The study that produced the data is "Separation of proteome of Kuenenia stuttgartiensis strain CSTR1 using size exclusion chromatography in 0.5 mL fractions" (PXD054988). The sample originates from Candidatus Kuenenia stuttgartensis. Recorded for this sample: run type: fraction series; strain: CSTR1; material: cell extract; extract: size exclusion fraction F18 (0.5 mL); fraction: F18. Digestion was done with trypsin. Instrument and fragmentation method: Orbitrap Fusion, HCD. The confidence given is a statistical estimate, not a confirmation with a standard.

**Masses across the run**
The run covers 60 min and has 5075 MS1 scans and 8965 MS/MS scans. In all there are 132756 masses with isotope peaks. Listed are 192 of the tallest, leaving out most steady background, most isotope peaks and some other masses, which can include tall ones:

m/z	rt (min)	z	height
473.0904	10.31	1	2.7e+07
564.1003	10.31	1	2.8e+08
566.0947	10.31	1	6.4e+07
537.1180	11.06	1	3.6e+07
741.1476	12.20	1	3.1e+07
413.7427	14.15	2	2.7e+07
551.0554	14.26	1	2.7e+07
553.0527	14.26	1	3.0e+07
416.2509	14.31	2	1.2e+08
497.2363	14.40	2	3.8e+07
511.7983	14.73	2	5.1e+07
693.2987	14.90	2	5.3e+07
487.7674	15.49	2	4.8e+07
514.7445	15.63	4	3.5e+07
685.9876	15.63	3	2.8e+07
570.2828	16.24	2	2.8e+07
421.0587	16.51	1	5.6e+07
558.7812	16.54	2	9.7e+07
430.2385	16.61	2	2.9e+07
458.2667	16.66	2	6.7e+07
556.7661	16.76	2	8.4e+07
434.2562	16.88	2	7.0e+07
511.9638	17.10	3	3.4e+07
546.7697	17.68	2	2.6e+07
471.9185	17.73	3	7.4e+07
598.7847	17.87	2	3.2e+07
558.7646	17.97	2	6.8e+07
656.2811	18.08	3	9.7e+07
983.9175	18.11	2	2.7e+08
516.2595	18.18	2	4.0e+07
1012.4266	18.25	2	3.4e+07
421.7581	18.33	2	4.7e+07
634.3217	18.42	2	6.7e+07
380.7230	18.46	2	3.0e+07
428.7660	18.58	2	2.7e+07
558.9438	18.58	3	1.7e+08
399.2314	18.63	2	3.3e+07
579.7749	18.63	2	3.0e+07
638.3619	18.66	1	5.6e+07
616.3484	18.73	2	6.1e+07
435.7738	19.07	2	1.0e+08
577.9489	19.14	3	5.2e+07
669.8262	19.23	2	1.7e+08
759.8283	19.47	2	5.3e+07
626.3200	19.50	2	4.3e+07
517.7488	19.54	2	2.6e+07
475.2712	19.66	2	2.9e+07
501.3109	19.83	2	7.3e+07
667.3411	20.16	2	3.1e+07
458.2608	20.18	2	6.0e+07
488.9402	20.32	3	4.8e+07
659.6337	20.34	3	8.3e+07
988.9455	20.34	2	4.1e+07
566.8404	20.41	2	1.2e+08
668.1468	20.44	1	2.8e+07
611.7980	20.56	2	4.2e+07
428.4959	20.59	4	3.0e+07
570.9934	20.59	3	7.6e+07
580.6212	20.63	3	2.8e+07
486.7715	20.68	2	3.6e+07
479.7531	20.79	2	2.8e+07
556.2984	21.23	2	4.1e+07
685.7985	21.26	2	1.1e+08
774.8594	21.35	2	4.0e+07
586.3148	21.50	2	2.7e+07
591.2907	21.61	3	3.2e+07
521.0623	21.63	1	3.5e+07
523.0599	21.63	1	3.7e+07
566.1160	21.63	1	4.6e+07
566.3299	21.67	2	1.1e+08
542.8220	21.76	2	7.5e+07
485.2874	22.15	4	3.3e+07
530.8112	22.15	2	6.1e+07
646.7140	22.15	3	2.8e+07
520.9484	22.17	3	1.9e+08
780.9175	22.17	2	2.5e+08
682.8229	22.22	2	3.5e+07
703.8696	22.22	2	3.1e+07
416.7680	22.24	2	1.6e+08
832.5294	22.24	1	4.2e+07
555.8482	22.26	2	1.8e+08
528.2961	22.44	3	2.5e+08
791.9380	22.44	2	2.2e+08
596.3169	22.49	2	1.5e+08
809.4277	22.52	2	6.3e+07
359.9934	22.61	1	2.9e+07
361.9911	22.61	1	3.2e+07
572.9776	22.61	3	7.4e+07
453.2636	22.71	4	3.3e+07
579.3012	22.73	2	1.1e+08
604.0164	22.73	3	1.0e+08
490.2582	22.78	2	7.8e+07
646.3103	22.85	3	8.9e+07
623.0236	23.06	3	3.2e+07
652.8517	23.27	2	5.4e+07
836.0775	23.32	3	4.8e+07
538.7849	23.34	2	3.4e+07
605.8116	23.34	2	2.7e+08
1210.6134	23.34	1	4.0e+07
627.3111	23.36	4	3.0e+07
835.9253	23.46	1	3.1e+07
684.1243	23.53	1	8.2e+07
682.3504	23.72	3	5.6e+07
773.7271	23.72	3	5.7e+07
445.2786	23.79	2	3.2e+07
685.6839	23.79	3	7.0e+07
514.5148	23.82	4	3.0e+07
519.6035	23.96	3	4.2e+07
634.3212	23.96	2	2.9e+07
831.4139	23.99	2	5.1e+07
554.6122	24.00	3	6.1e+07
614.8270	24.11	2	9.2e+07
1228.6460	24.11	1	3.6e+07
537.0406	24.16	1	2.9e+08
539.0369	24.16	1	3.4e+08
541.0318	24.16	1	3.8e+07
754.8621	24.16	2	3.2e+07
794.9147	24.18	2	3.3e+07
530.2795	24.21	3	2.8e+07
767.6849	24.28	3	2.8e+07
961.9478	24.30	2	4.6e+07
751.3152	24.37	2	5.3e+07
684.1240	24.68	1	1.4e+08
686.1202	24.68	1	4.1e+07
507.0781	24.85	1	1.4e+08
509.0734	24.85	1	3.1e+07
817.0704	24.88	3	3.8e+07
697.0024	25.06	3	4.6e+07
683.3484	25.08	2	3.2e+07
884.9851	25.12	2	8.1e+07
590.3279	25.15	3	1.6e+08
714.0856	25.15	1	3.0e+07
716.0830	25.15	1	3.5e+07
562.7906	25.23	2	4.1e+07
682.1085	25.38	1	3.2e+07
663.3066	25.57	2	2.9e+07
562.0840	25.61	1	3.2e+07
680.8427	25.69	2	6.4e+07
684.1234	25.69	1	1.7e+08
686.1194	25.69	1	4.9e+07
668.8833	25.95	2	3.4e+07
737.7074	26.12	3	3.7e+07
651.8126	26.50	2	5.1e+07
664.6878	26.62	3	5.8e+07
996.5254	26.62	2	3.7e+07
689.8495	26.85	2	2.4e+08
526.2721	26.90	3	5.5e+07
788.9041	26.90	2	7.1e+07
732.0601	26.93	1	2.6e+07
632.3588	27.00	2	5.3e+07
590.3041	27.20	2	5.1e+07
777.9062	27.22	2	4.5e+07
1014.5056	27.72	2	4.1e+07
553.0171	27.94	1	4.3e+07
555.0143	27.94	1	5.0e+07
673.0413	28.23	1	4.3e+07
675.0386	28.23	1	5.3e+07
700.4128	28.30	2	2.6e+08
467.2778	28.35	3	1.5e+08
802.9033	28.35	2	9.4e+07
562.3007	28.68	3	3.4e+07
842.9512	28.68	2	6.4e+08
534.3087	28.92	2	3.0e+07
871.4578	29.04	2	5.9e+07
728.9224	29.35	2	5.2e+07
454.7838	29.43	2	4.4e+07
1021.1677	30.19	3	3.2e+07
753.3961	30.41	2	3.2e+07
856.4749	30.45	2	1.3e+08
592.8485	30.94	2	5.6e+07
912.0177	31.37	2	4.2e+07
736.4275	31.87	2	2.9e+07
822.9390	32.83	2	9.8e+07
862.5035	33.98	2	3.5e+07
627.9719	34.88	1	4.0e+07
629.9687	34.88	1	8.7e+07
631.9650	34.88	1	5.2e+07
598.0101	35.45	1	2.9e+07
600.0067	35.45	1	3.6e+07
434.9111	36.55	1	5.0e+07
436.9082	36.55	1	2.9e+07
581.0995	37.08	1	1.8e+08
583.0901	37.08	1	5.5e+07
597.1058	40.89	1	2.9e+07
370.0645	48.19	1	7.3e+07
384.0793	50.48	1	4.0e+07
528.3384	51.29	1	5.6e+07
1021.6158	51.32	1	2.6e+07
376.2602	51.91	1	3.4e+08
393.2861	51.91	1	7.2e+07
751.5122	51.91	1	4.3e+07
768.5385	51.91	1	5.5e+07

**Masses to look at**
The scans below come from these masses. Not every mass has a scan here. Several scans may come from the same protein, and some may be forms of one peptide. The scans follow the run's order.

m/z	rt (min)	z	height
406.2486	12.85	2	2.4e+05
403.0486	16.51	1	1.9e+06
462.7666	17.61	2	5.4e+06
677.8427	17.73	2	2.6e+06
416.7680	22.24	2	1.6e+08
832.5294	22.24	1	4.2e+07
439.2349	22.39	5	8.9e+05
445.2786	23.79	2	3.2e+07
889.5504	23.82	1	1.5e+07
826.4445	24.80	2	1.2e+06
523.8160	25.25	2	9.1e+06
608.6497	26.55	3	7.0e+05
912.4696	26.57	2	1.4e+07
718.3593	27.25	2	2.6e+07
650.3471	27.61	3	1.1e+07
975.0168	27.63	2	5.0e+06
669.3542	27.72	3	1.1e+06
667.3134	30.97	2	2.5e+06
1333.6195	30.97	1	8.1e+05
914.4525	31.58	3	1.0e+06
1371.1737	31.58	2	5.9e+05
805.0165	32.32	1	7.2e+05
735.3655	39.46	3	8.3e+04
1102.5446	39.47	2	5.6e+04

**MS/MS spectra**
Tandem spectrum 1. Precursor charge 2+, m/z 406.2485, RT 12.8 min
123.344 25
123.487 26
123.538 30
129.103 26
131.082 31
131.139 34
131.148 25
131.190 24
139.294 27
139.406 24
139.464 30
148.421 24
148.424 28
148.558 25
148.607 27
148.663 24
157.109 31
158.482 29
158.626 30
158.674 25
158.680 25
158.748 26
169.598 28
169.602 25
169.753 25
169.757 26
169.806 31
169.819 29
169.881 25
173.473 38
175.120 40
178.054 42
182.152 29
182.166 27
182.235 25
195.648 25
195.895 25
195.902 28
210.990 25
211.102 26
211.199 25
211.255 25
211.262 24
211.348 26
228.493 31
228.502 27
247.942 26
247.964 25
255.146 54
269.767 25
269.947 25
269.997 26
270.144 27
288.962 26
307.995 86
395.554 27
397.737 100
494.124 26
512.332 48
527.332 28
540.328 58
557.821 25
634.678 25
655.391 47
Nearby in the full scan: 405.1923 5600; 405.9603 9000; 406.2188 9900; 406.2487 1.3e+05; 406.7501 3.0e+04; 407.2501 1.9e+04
Peak annotations:
- 175.120: y(1) +R
- 527.332: y(5)
- 655.391: y(6) +Q
- 540.328: b(5)
- 157.109: y(1)-H2O
- 255.146: y(2)-NH3
- 512.332: a(5)
- 397.737: parent-NH3^2
Call: RQVGVPR
Certainty: uncertain, 60%
Next best: none close
From: Elongation factor Tu (tufA, Q1Q123, Kuenenia stuttgartiensis), if the peptide is right

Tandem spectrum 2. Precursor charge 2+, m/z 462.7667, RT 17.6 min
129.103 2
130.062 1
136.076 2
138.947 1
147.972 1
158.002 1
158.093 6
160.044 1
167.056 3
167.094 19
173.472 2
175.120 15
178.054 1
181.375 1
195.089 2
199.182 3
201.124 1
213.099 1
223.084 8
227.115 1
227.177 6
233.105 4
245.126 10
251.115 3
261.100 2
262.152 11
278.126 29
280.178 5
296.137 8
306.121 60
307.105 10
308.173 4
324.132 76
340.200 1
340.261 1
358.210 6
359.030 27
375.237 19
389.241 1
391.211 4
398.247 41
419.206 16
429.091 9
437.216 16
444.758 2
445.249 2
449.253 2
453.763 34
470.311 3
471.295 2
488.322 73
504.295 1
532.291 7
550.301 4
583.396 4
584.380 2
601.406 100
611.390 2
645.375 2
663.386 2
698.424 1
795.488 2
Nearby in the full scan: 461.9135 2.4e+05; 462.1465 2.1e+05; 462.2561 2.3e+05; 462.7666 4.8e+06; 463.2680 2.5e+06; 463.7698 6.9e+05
Peak annotations:
- 175.120: y(1) +R
- 262.152: y(2) +S
- 375.237: y(3) +L
- 488.322: y(4) +L
- 601.406: y(5) +I
- 795.488: y(6) +H[Carbamidomethyl]
- 398.247: y(6)^2
- 324.132: b(2) +EH[Carbamidomethyl]
- 437.216: b(3) +I
- 550.301: b(4) +L
- 663.386: b(5) +L
- 158.093: y(1)-NH3
- 245.126: y(2)-NH3
- 358.210: y(3)-NH3
- 470.311: y(4)-H2O
- 471.295: y(4)-NH3
- 583.396: y(5)-H2O
- 584.380: y(5)-NH3
- 389.241: y(6)-H2O^2
- 306.121: b(2)-H2O
- 419.206: b(3)-H2O
- 532.291: b(4)-H2O
- 645.375: b(5)-H2O
- 296.137: a(2)
- 453.763: parent-H2O^2
- 199.182: internal IL-CO
- 201.124: internal LS
- 227.177: internal IL
- 280.178: internal H[Carbamidomethyl]I-CO
- 308.173: internal H[Carbamidomethyl]I
- 340.261: internal ILL
Call: EH[Carbamidomethyl]ILLSR
Certainty: favoured, 75%
Next best: none close
From: Elongation factor Tu (tufA, Q1Q123, Kuenenia stuttgartiensis), if the peptide is right

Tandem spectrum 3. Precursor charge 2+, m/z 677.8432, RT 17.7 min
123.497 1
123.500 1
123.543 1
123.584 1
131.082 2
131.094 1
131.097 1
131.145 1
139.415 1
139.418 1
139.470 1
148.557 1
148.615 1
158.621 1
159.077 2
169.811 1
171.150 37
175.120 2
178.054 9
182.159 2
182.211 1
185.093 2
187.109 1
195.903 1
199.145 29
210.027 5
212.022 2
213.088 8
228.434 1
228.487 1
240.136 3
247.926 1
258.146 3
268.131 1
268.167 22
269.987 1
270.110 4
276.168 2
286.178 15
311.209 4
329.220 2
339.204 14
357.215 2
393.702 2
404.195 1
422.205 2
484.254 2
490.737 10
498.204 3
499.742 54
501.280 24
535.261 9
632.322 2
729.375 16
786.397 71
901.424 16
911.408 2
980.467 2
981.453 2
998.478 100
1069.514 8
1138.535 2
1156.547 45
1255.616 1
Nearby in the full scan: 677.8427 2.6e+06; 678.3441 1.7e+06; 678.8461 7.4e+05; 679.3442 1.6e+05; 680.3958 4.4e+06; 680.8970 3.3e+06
Peak annotations:
- 175.120: y(1) +R
- 276.168: y(2) +T
- 501.280: y(4) +PQ
- 632.322: y(5) +M
- 729.375: y(6) +P
- 786.397: y(7) +G
- 393.702: y(7)^2
- 901.424: y(8) +D
- 998.478: y(9) +P
- 499.742: y(9)^2
- 1069.514: y(10) +A
- 535.261: y(10)^2
- 1156.547: y(11) +S
- 1255.616: y(12) +V
- 199.145: b(2) +VV
- 286.178: b(3) +S
- 357.215: b(4) +A
- 484.254: y(4)-NH3
- 980.467: y(9)-H2O
- 981.453: y(9)-NH3
- 490.737: y(9)-H2O^2
- 1138.535: y(11)-H2O
- 268.167: b(3)-H2O
- 339.204: b(4)-H2O
- 171.150: a(2)
- 329.220: a(4)
- 131.082: internal SA-CO
- 159.077: internal SA
- 185.093: internal PD-CO
- 187.109: internal VS
- 213.088: internal PD
- 240.136: internal VSA-H2O
- 258.146: internal VSA
- 270.110: internal PDG
- 498.204: internal PDGPM
Call: VVSAPDGPMPQTR
Certainty: secure, 99%
Next best: none close
From: Elongation factor Tu (tufA, Q1Q123, Kuenenia stuttgartiensis)

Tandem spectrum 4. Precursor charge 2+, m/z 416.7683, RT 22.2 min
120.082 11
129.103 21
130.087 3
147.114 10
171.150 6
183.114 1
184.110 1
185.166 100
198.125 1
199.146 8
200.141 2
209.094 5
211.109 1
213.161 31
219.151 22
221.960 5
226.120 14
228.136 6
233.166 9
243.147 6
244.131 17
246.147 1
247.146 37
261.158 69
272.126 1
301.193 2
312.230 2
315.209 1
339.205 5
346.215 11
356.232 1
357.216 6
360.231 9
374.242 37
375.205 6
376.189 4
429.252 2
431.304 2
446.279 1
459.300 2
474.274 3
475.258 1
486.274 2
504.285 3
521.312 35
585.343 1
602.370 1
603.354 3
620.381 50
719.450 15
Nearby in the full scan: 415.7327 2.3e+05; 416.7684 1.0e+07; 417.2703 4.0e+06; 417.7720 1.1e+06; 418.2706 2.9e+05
Peak annotations:
- 147.114: y(1) +K
- 261.158: y(2) +N
- 374.242: y(3) +L
- 521.312: y(4) +F
- 620.381: y(5) +V
- 719.450: y(6) +V
- 360.231: y(6)^2
- 213.161: b(2) +IV
- 312.230: b(3) +V
- 459.300: b(4) +F
- 129.103: y(1)-H2O
- 130.087: y(1)-NH3
- 243.147: y(2)-H2O
- 244.131: y(2)-NH3
- 356.232: y(3)-H2O
- 357.216: y(3)-NH3
- 504.285: y(4)-NH3
- 603.354: y(5)-NH3
- 185.166: a(2)
- 431.304: a(4)
- 171.150: internal VV-CO
- 199.146: internal VV
- 200.141: internal LN-CO
- 219.151: internal VF-CO
- 228.136: internal LN
- 247.146: internal VF
- 346.215: internal VVF
- 375.205: internal FLN
- 474.274: internal VFLN
- 120.082: imm F
Call: IVVFLNK
Certainty: secure, 99%
Next best: none close
From: Elongation factor Tu (tufA, Q1Q123, Kuenenia stuttgartiensis)

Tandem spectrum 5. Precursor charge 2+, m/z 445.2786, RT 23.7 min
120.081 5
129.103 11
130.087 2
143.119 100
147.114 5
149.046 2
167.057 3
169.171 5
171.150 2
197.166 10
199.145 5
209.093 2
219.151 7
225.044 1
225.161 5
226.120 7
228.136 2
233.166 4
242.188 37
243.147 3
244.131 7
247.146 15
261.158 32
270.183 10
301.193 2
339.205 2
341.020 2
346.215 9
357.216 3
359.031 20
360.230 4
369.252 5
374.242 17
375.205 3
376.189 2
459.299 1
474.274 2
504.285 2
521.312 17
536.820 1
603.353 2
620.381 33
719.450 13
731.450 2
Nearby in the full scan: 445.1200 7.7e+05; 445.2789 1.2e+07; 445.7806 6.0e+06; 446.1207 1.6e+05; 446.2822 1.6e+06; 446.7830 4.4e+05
Against scan 4, this peptide measures about 57.02 Da heavier. Recurring here: that scan's y(1), y(2), y(3), y(4), y(5), y(6) and y(6)^2. Shifted by that mass: scan 4's b(2) to 270.183, b(3) to 369.252.
Peak annotations:
- 147.114: y(1) +K
- 261.158: y(2) +N
- 374.242: y(3) +L
- 521.312: y(4) +F
- 620.381: y(5) +V
- 719.450: y(6) +V
- 360.230: y(6)^2
- 270.183: b(2) +[Carbamidomethyl]-IV
- 369.252: b(3) +V
- 129.103: y(1)-H2O
- 130.087: y(1)-NH3
- 243.147: y(2)-H2O
- 244.131: y(2)-NH3
- 357.216: y(3)-NH3
- 504.285: y(4)-NH3
- 603.353: y(5)-NH3
- 143.119: a(1)
- 242.188: a(2)
- 171.150: internal VV-CO
- 199.145: internal VV
- 219.151: internal VF-CO
- 228.136: internal LN
- 247.146: internal VF
- 346.215: internal VVF
- 375.205: internal FLN
- 459.299: internal VVFL
- 474.274: internal VFLN
- 120.081: imm F
Call: [Carbamidomethyl]-IVVFLNK
Certainty: probable, 90%
Next best: none close
From: Elongation factor Tu (tufA, Q1Q123, Kuenenia stuttgartiensis)

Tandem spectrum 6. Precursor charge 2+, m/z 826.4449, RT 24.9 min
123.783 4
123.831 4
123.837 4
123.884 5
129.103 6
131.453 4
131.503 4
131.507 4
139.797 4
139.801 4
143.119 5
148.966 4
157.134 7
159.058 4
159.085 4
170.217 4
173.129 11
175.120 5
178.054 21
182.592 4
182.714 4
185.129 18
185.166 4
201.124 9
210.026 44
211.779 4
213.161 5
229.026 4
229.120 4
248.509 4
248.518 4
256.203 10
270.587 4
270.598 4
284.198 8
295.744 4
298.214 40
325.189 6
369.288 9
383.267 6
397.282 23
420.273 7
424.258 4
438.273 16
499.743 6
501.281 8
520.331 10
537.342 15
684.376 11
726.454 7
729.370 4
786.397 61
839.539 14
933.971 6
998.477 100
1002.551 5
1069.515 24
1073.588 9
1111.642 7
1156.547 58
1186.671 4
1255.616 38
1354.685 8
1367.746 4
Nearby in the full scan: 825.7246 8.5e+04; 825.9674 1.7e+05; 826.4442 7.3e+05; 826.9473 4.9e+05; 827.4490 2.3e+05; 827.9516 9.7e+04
Relative to scan 3, the neutral mass is about 297.20 Da heavier. The peaks in common include that scan's y(4), y(6), y(7), y(9), y(9)^2, y(10), y(11) and y(12).
Peak annotations:
- 175.120: y(1) +R
- 501.281: y(4) +PQT
- 729.370: y(6) +PM
- 786.397: y(7) +G
- 998.477: y(9) +PD
- 499.743: y(9)^2
- 1069.515: y(10) +A
- 1156.547: y(11) +S
- 1255.616: y(12) +V
- 1354.685: y(13) +V
- 185.129: b(2) +AI
- 298.214: b(3) +L
- 397.282: b(4) +V
- 157.134: a(2)
- 369.288: a(4)
- 185.166: internal LV-CO
- 213.161: internal LV
Call: AILVVSAPDGPMPQTR
Certainty: secure, 99%
Next best: none close
From: Elongation factor Tu (tufA, Q1Q123, Kuenenia stuttgartiensis)

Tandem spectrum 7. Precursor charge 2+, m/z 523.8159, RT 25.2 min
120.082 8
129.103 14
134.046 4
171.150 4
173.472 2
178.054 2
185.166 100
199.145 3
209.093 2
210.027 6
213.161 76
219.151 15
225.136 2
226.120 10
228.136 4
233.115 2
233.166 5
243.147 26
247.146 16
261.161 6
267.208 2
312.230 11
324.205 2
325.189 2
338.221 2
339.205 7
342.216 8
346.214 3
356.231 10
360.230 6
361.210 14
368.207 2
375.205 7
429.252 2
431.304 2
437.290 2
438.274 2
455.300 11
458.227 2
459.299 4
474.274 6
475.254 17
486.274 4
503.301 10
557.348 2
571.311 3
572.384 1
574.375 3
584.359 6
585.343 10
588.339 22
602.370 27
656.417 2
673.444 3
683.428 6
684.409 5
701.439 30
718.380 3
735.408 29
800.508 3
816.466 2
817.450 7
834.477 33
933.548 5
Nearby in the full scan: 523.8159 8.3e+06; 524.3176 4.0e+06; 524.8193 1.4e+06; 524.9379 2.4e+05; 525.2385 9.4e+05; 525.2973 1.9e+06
Against scan 4, this peptide measures about 214.10 Da heavier. Recurring here: that scan's b(2), b(3) and b(4). Shifted by that mass: scan 4's y(1) to 361.210 (y(3) here), y(2) to 475.254 (y(4) here), y(3) to 588.339 (y(5) here), y(4) to 735.408 (y(6) here), y(5) to 834.477 (y(7) here).
Peak annotations:
- 134.046: y(1) +D
- 233.115: y(2) +V
- 361.210: y(3) +K
- 475.254: y(4) +N
- 588.339: y(5) +L
- 735.408: y(6) +F
- 368.207: y(6)^2
- 834.477: y(7) +V
- 933.548: y(8) +V
- 213.161: b(2) +IV
- 312.230: b(3) +V
- 459.299: b(4) +F
- 572.384: b(5) +L
- 458.227: y(4)-NH3
- 571.311: y(5)-NH3
- 718.380: y(6)-NH3
- 816.466: y(7)-H2O
- 817.450: y(7)-NH3
- 185.166: a(2)
- 431.304: a(4)
- 171.150: internal VV-CO
- 199.145: internal VV
- 219.151: internal VF-CO
- 228.136: internal LN
- 233.166: internal FL-CO
- 243.147: internal NK
- 247.146: internal VF
- 261.161: internal FL
- 342.216: internal NKV
- 346.214: internal VVF
- 356.231: internal LNK
- 360.230: internal VFL
- 375.205: internal FLN
- 455.300: internal LNKV
- 474.274: internal VFLN
- 503.301: internal FLNK
- 120.082: imm F
Call: IVVFLNKVD
Certainty: secure, 99%
Next best: none close
From: Elongation factor Tu (tufA, Q1Q123, Kuenenia stuttgartiensis)

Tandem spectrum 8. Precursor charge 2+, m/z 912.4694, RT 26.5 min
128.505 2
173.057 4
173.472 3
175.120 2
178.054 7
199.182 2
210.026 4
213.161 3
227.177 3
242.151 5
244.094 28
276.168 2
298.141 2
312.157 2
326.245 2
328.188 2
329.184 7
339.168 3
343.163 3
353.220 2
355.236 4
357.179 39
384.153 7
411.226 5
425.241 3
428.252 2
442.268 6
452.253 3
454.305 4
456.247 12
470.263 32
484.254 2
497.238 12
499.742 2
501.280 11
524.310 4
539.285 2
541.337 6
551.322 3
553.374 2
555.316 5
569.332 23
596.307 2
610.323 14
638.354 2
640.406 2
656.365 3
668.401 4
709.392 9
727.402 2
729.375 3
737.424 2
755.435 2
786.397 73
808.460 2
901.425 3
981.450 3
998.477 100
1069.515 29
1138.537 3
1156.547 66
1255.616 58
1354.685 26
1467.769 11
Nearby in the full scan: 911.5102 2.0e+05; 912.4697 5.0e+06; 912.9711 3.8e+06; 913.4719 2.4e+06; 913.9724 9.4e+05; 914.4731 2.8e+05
Against scan 6, the neutral mass is about 172.05 Da heavier. Shared peaks include that scan's y(6), y(7), y(9), y(9)^2, y(10), y(11), y(12) and y(13). Shifted by that mass: that scan's b(2) to 357.179 (b(4) here), b(3) to 470.263 (b(5) here), b(4) to 569.332 (b(6) here).
Peak annotations:
- 175.120: y(1) +R
- 276.168: y(2) +T
- 501.280: y(4) +PQ
- 729.375: y(6) +PM
- 786.397: y(7) +G
- 901.425: y(8) +D
- 998.477: y(9) +P
- 499.742: y(9)^2
- 1069.515: y(10) +A
- 1156.547: y(11) +S
- 1255.616: y(12) +V
- 1354.685: y(13) +V
- 1467.769: y(14) +L
- 173.057: b(2) +DG
- 244.094: b(3) +A
- 357.179: b(4) +I
- 470.263: b(5) +L
- 569.332: b(6) +V
- 668.401: b(7) +V
- 755.435: b(8) +S
- 484.254: y(4)-NH3
- 981.450: y(9)-NH3
- 1138.537: y(11)-H2O
- 339.168: b(4)-H2O
- 452.253: b(5)-H2O
- 551.322: b(6)-H2O
- 737.424: b(8)-H2O
- 808.460: b(9)-H2O
- 329.184: a(4)
- 442.268: a(5)
- 541.337: a(6)
- 640.406: a(7)
- 199.182: internal IL-CO
- 213.161: internal LV
- 227.177: internal IL
- 242.151: internal GAI
- 326.245: internal ILV
- 355.236: internal GAIL
Call: DGAILVVSAPDGPMPQTR
Certainty: secure, 99%
Next best: none close
From: Elongation factor Tu (tufA, Q1Q123, Kuenenia stuttgartiensis)

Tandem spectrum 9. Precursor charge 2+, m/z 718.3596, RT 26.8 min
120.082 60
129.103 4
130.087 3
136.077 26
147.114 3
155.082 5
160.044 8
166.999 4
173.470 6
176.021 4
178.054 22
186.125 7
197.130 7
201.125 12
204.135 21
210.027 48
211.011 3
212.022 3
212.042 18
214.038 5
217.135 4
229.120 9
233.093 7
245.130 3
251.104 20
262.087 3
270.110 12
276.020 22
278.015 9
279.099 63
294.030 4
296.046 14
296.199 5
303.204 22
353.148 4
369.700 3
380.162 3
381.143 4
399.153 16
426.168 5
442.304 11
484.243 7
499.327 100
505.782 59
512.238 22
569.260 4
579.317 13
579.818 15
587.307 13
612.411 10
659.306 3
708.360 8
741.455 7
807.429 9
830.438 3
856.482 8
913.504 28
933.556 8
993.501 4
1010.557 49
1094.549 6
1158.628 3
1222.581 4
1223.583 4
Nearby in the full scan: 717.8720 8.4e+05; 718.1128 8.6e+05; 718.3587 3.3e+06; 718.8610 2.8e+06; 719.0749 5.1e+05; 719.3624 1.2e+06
Peak annotations: no assignments
Call: no reliable match

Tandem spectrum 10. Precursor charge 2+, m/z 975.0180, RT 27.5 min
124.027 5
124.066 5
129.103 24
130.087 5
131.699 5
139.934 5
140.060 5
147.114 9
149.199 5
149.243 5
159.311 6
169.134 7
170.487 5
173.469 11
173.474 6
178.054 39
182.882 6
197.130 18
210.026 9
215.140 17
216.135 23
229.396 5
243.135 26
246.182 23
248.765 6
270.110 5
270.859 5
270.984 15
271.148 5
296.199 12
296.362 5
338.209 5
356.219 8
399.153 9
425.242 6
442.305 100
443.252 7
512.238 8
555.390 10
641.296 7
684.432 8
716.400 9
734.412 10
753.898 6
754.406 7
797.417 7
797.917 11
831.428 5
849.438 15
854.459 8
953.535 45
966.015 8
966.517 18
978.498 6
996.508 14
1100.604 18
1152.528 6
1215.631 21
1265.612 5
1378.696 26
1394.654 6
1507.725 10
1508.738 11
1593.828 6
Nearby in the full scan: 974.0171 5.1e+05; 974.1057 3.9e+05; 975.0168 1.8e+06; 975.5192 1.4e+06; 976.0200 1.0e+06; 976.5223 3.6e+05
Peak annotations:
- 147.114: y(1) +K
- 246.182: y(2) +V
- 442.305: y(4) +PV
- 555.390: y(5) +I
- 684.432: y(6) +E
- 953.535: y(9) +PGD
- 1100.604: y(10) +F
- 1215.631: y(11) +D
- 1378.696: y(12) +Y
- 753.898: y(13)^2 +K
- 1593.828: y(14) +S
- 797.417: y(14)^2
- 243.135: b(2) +EL
- 356.219: b(3) +L
- 443.252: b(4) +S
- 734.412: b(6) +KY
- 849.438: b(7) +D
- 996.508: b(8) +F
- 1265.612: b(11) +PGD
- 1394.654: b(12) +E
- 1507.725: b(13) +I
- 129.103: y(1)-H2O
- 130.087: y(1)-NH3
- 338.209: b(3)-H2O
- 425.242: b(4)-H2O
- 716.400: b(6)-H2O
- 831.428: b(7)-H2O
- 978.498: b(8)-H2O
- 215.140: a(2)
- 966.015: parent-H2O^2
- 966.517: parent-NH3^2
- 169.134: internal PV-CO
- 197.130: internal PV
- 216.135: internal SK
- 270.110: internal PGD
- 296.199: internal PVV
- 399.153: internal PGDE
- 512.238: internal PGDEI
- 754.406: y(13)^2 M+1
- 797.917: y(14)^2 M+1
- 1508.738: b(13) M+1
Call: ELLSKYDFPGDEIPVVK
Certainty: secure, 99%
Next best: none close
From: Elongation factor Tu (tufA, Q1Q123, Kuenenia stuttgartiensis)

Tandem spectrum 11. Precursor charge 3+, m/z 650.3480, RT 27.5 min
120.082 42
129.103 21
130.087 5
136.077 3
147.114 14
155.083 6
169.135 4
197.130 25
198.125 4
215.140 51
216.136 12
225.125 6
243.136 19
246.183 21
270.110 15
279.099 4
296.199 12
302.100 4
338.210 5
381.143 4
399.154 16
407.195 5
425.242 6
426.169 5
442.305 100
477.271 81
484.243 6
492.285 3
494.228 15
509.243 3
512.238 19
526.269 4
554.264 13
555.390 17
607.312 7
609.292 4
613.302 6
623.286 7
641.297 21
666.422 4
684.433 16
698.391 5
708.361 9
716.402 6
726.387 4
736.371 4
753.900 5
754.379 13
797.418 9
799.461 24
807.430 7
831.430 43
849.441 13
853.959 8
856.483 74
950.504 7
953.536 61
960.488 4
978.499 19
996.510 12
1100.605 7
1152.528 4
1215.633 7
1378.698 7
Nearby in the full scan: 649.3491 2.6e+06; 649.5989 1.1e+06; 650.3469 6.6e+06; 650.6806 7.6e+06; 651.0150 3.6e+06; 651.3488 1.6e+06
The same neutral mass as scan 10, at another charge and at about the same time. Recurring here: scan 10's y(5), y(6), y(9), y(10), y(11), y(12), y(13)^2 and y(14)^2.
Peak annotations:
- 147.114: y(1) +K
- 246.183: y(2) +V
- 442.305: y(4) +PV
- 555.390: y(5) +I
- 684.433: y(6) +E
- 799.461: y(7) +D
- 856.483: y(8) +G
- 953.536: y(9) +P
- 477.271: y(9)^2
- 1100.605: y(10) +F
- 1215.633: y(11) +D
- 1378.698: y(12) +Y
- 753.900: y(13)^2 +K
- 797.418: y(14)^2 +S
- 853.959: y(15)^2 +L
- 243.136: b(2) +EL
- 849.441: b(7)
- 996.510: b(8) +F
- 754.379: b(13)^2
- 129.103: y(1)-H2O
- 130.087: y(1)-NH3
- 666.422: y(6)-H2O
- 225.125: b(2)-H2O
- 338.210: b(3)-H2O
- 425.242: b(4)-H2O
- 716.402: b(6)-H2O
- 831.430: b(7)-H2O
- 978.499: b(8)-H2O
- 215.140: a(2)
- 155.083: internal PG
- 169.135: internal PV-CO
- 197.130: internal PV
- 198.125: internal SK-H2O
- 216.136: internal SK
- 270.110: internal PGD
- 279.099: internal YD
- 296.199: internal PVV
- 302.100: internal GDE
- 399.154: internal PGDE
- 407.195: internal KYD
- 426.169: internal YDF
- 492.285: internal LSKY
- 494.228: internal SKYD
- 512.238: internal PGDEI
- 554.264: internal KYDF
- 609.292: internal PGDEIP
- 120.082: imm F
- 136.077: imm Y
Call: ELLSKYDFPGDEIPVVK
Certainty: secure, 99%
Next best: none close
From: Elongation factor Tu (tufA, Q1Q123, Kuenenia stuttgartiensis)

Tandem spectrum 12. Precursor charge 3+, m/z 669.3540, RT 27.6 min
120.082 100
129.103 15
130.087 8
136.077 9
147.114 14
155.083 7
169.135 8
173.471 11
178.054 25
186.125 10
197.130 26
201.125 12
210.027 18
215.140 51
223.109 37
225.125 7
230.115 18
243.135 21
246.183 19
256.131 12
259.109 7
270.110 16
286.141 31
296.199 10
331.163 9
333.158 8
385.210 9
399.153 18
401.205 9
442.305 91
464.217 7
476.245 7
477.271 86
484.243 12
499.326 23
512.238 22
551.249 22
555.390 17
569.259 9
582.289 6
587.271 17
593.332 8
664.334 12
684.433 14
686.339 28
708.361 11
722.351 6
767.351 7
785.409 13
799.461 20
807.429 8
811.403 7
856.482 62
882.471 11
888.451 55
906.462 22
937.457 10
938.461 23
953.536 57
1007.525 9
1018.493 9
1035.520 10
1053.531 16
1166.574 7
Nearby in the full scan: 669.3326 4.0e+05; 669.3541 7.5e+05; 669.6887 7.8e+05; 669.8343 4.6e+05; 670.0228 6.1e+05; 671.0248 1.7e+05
Peak annotations:
- 147.114: y(1) +K
- 246.183: y(2) +V
- 442.305: y(4) +PV
- 555.390: y(5) +I
- 684.433: y(6) +E
- 799.461: y(7) +D
- 856.482: y(8) +G
- 953.536: y(9) +P
- 477.271: y(9)^2
- 882.471: y(15)^2
- 243.135: b(2) +EL
- 906.462: b(7)
- 1053.531: b(8) +F
- 129.103: y(1)-H2O
- 130.087: y(1)-NH3
- 225.125: b(2)-H2O
- 888.451: b(7)-H2O
- 1035.520: b(8)-H2O
- 215.140: a(2)
- 155.083: internal PG
- 169.135: internal PV-CO
- 197.130: internal PV
- 201.125: internal LS
- 270.110: internal PGD
- 296.199: internal PVV
- 399.153: internal PGDE
- 464.217: internal KYD[Carbamidomethyl]
- 512.238: internal PGDEI
- 551.249: internal SKYD[Carbamidomethyl]
- 120.082: imm F
- 136.077: imm Y
Call: ELLSKYD[Carbamidomethyl]FPGDEIPVVK
Certainty: uncertain, 40%
Next best: ELLSK[Carbamidomethyl]YDFPGDEIPVVK - outside chance, 35%
From: Elongation factor Tu (tufA, Q1Q123, Kuenenia stuttgartiensis), if the peptide is right

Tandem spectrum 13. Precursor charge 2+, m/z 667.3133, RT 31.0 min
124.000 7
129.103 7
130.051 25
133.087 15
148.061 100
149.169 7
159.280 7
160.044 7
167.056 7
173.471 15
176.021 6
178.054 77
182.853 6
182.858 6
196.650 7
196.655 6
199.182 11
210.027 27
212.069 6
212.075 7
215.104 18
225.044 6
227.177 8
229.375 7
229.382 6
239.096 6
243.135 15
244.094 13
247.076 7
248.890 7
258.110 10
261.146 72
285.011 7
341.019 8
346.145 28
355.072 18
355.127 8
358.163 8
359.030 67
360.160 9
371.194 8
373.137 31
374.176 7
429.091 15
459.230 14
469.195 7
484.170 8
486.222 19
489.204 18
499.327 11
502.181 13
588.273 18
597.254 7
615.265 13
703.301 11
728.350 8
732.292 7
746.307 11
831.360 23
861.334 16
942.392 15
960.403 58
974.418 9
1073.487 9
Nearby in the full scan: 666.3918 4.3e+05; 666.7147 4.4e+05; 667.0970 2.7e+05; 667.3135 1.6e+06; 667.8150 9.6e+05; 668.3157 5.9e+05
Peak annotations:
- 148.061: y(1) +E
- 261.146: y(2) +L
- 215.104: b(2) +VD
- 346.145: b(3) +M
- 459.230: b(4) +L
- 588.273: b(5) +E
- 703.301: b(6) +D
- 831.360: b(7) +Q
- 960.403: b(8) +E
- 1073.487: b(9) +L
- 130.051: y(1)-H2O
- 243.135: y(2)-H2O
- 728.350: y(6)-H2O
- 942.392: b(8)-H2O
- 355.127: internal EDQ-H2O
- 358.163: internal LED
- 360.160: internal DML
- 371.194: internal QEL
- 373.137: internal EDQ
- 374.176: internal MLE
- 486.222: internal LEDQ
- 489.204: internal DMLE
- 502.181: internal EDQE
Call: VDMLEDQELLE
Certainty: secure, 99%
Next best: none close
From: Elongation factor Tu (tufA, Q1Q123, Kuenenia stuttgartiensis)

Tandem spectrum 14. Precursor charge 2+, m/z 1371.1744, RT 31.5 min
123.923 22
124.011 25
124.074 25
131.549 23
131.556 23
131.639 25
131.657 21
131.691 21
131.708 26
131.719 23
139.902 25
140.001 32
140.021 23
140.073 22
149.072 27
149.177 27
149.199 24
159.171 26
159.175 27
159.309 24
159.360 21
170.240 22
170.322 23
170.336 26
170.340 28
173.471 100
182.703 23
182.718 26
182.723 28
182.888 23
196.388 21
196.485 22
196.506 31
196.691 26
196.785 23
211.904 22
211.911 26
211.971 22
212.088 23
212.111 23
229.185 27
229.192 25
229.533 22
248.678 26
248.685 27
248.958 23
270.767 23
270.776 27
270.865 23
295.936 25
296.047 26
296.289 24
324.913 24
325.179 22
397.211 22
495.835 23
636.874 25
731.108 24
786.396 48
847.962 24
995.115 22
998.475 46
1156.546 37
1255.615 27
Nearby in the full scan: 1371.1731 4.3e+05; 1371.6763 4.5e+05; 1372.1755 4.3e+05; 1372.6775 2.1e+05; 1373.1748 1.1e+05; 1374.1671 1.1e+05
Relative to scan 8, this peptide measures about 917.41 Da heavier. Recurring here: scan 8's y(7), y(9), y(11) and y(12).
Peak annotations:
- 786.396: y(7)
- 998.475: y(9) +PD
- 1156.546: y(11) +SA
- 1255.615: y(12) +V
Call: NMITGAAQMDGAILVVSAPDGPMPQTR
Certainty: uncertain, 60%
Next best: none close
From: Elongation factor Tu (tufA, Q1Q123, Kuenenia stuttgartiensis), if the peptide is right

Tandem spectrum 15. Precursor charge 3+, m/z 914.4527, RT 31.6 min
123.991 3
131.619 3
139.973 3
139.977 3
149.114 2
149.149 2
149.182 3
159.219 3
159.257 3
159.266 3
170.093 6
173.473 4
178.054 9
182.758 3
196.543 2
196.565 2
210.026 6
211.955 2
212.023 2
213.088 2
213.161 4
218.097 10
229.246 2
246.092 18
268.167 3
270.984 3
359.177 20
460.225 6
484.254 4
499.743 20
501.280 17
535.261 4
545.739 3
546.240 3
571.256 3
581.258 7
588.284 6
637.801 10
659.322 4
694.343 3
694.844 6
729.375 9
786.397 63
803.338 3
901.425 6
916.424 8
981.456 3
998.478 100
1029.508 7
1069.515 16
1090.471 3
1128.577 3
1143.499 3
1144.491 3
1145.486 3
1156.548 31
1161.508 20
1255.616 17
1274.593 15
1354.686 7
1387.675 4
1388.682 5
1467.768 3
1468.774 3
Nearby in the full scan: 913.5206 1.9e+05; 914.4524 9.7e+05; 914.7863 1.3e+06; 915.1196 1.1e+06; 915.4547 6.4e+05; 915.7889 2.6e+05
Against scan 8, this peptide measures about 917.41 Da heavier. Recurring here: scan 8's y(8), y(9), y(9)^2, y(10), y(11), y(12), y(13) and y(14). Shifted by that mass: scan 8's b(2) to 1090.471 (b(11) here), b(3) to 1161.508 (b(12) here), b(4) to 1274.593 (b(13) here), b(5) to 1387.675 (b(14) here).
Peak annotations:
- 501.280: y(4)
- 729.375: y(6) +PM
- 786.397: y(7) +G
- 901.425: y(8) +D
- 998.478: y(9) +P
- 499.743: y(9)^2
- 1069.515: y(10) +A
- 535.261: y(10)^2
- 1156.548: y(11) +S
- 1255.616: y(12) +V
- 1354.686: y(13) +V
- 1467.768: y(14) +L
- 246.092: b(2) +NM
- 359.177: b(3) +I
- 460.225: b(4) +T
- 588.284: b(6) +GA
- 659.322: b(7) +A
- 1090.471: b(11)
- 1161.508: b(12) +A
- 1274.593: b(13) +I
- 1387.675: b(14) +L
- 484.254: y(4)-NH3
- 981.456: y(9)-NH3
- 571.256: b(6)-NH3
- 1143.499: b(12)-H2O
- 1144.491: b(12)-NH3
- 218.097: a(2)
- 213.088: internal PD
- 213.161: internal LV
- 1145.486: b(12)-NH3 M+1
- 1388.682: b(14) M+1
- 1468.774: y(14) M+1
Call: NMITGAAQMDGAILVVSAPDGPMPQTR
Certainty: secure, 99%
Next best: none close
From: Elongation factor Tu (tufA, Q1Q123, Kuenenia stuttgartiensis)

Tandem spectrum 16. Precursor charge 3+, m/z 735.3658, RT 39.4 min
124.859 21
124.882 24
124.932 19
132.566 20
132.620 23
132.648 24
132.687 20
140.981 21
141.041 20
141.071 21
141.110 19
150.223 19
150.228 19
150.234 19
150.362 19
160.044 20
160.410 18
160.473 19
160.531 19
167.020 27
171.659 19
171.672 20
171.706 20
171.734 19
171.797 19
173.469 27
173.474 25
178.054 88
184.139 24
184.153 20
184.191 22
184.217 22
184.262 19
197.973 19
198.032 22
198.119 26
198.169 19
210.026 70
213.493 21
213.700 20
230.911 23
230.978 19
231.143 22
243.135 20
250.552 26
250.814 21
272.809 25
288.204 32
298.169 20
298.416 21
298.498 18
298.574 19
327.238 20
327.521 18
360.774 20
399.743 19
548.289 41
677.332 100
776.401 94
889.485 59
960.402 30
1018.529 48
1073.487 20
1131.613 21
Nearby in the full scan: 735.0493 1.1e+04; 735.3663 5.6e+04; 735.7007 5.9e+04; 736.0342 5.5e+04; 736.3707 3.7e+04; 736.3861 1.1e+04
Compared with scan 13, this peptide measures about 870.46 Da heavier. The peaks in common include that scan's b(8) and b(9). Moved by the same mass: that scan's y(1) to 1018.529 (y(8) here), y(2) to 1131.613 (y(9) here).
Peak annotations:
- 288.204: y(2) +IR
- 548.289: y(4) +ME
- 677.332: y(5) +E
- 776.401: y(6) +V
- 889.485: y(7) +L
- 1018.529: y(8) +E
- 1131.613: y(9) +L
- 960.402: b(8)
- 1073.487: b(9) +L
Call: VDMLEDQELLELVEMEIR
Certainty: probable, 90%
Next best: none close
From: Elongation factor Tu (tufA, Q1Q123, Kuenenia stuttgartiensis)

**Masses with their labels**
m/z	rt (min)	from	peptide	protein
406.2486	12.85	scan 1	RQVGVPR (uncertain)	tufA, if the peptide is right
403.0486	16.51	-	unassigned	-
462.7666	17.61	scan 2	EH[Carbamidomethyl]ILLSR (uncertain)	tufA, if the peptide is right
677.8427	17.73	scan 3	VVSAPDGPMPQTR	tufA
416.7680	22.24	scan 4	IVVFLNK	tufA
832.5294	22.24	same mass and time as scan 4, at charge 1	IVVFLNK	tufA
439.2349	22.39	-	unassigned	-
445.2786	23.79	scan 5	[Carbamidomethyl]-IVVFLNK	tufA
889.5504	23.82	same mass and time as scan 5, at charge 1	[Carbamidomethyl]-IVVFLNK	tufA
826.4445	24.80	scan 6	AILVVSAPDGPMPQTR	tufA
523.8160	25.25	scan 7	IVVFLNKVD	tufA
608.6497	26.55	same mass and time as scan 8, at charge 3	DGAILVVSAPDGPMPQTR	tufA
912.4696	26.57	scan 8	DGAILVVSAPDGPMPQTR	tufA
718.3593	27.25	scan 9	unassigned	-
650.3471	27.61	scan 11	ELLSKYDFPGDEIPVVK	tufA
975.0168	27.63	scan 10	ELLSKYDFPGDEIPVVK	tufA
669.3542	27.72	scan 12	ELLSKYD[Carbamidomethyl]FPGDEIPVVK (only a guess)	tufA, if the peptide is right
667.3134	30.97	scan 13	VDMLEDQELLE	tufA
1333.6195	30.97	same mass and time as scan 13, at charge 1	VDMLEDQELLE	tufA
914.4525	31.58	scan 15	NMITGAAQMDGAILVVSAPDGPMPQTR	tufA
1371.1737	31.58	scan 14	NMITGAAQMDGAILVVSAPDGPMPQTR (uncertain)	tufA, if the peptide is right
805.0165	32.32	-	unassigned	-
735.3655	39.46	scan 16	VDMLEDQELLELVEMEIR	tufA
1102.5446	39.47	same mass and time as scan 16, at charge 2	VDMLEDQELLELVEMEIR	tufA

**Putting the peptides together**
- Scans 3, 4, 5, 6, 7, 8, 10, 11, 13, 15 and 16: 9 peptides of Elongation factor Tu (tufA, Q1Q123, Kuenenia stuttgartiensis). These scans cover residues 91-117 and 131-172 of its 400 residues. Scans 1, 2, 12 and 14 may belong here too.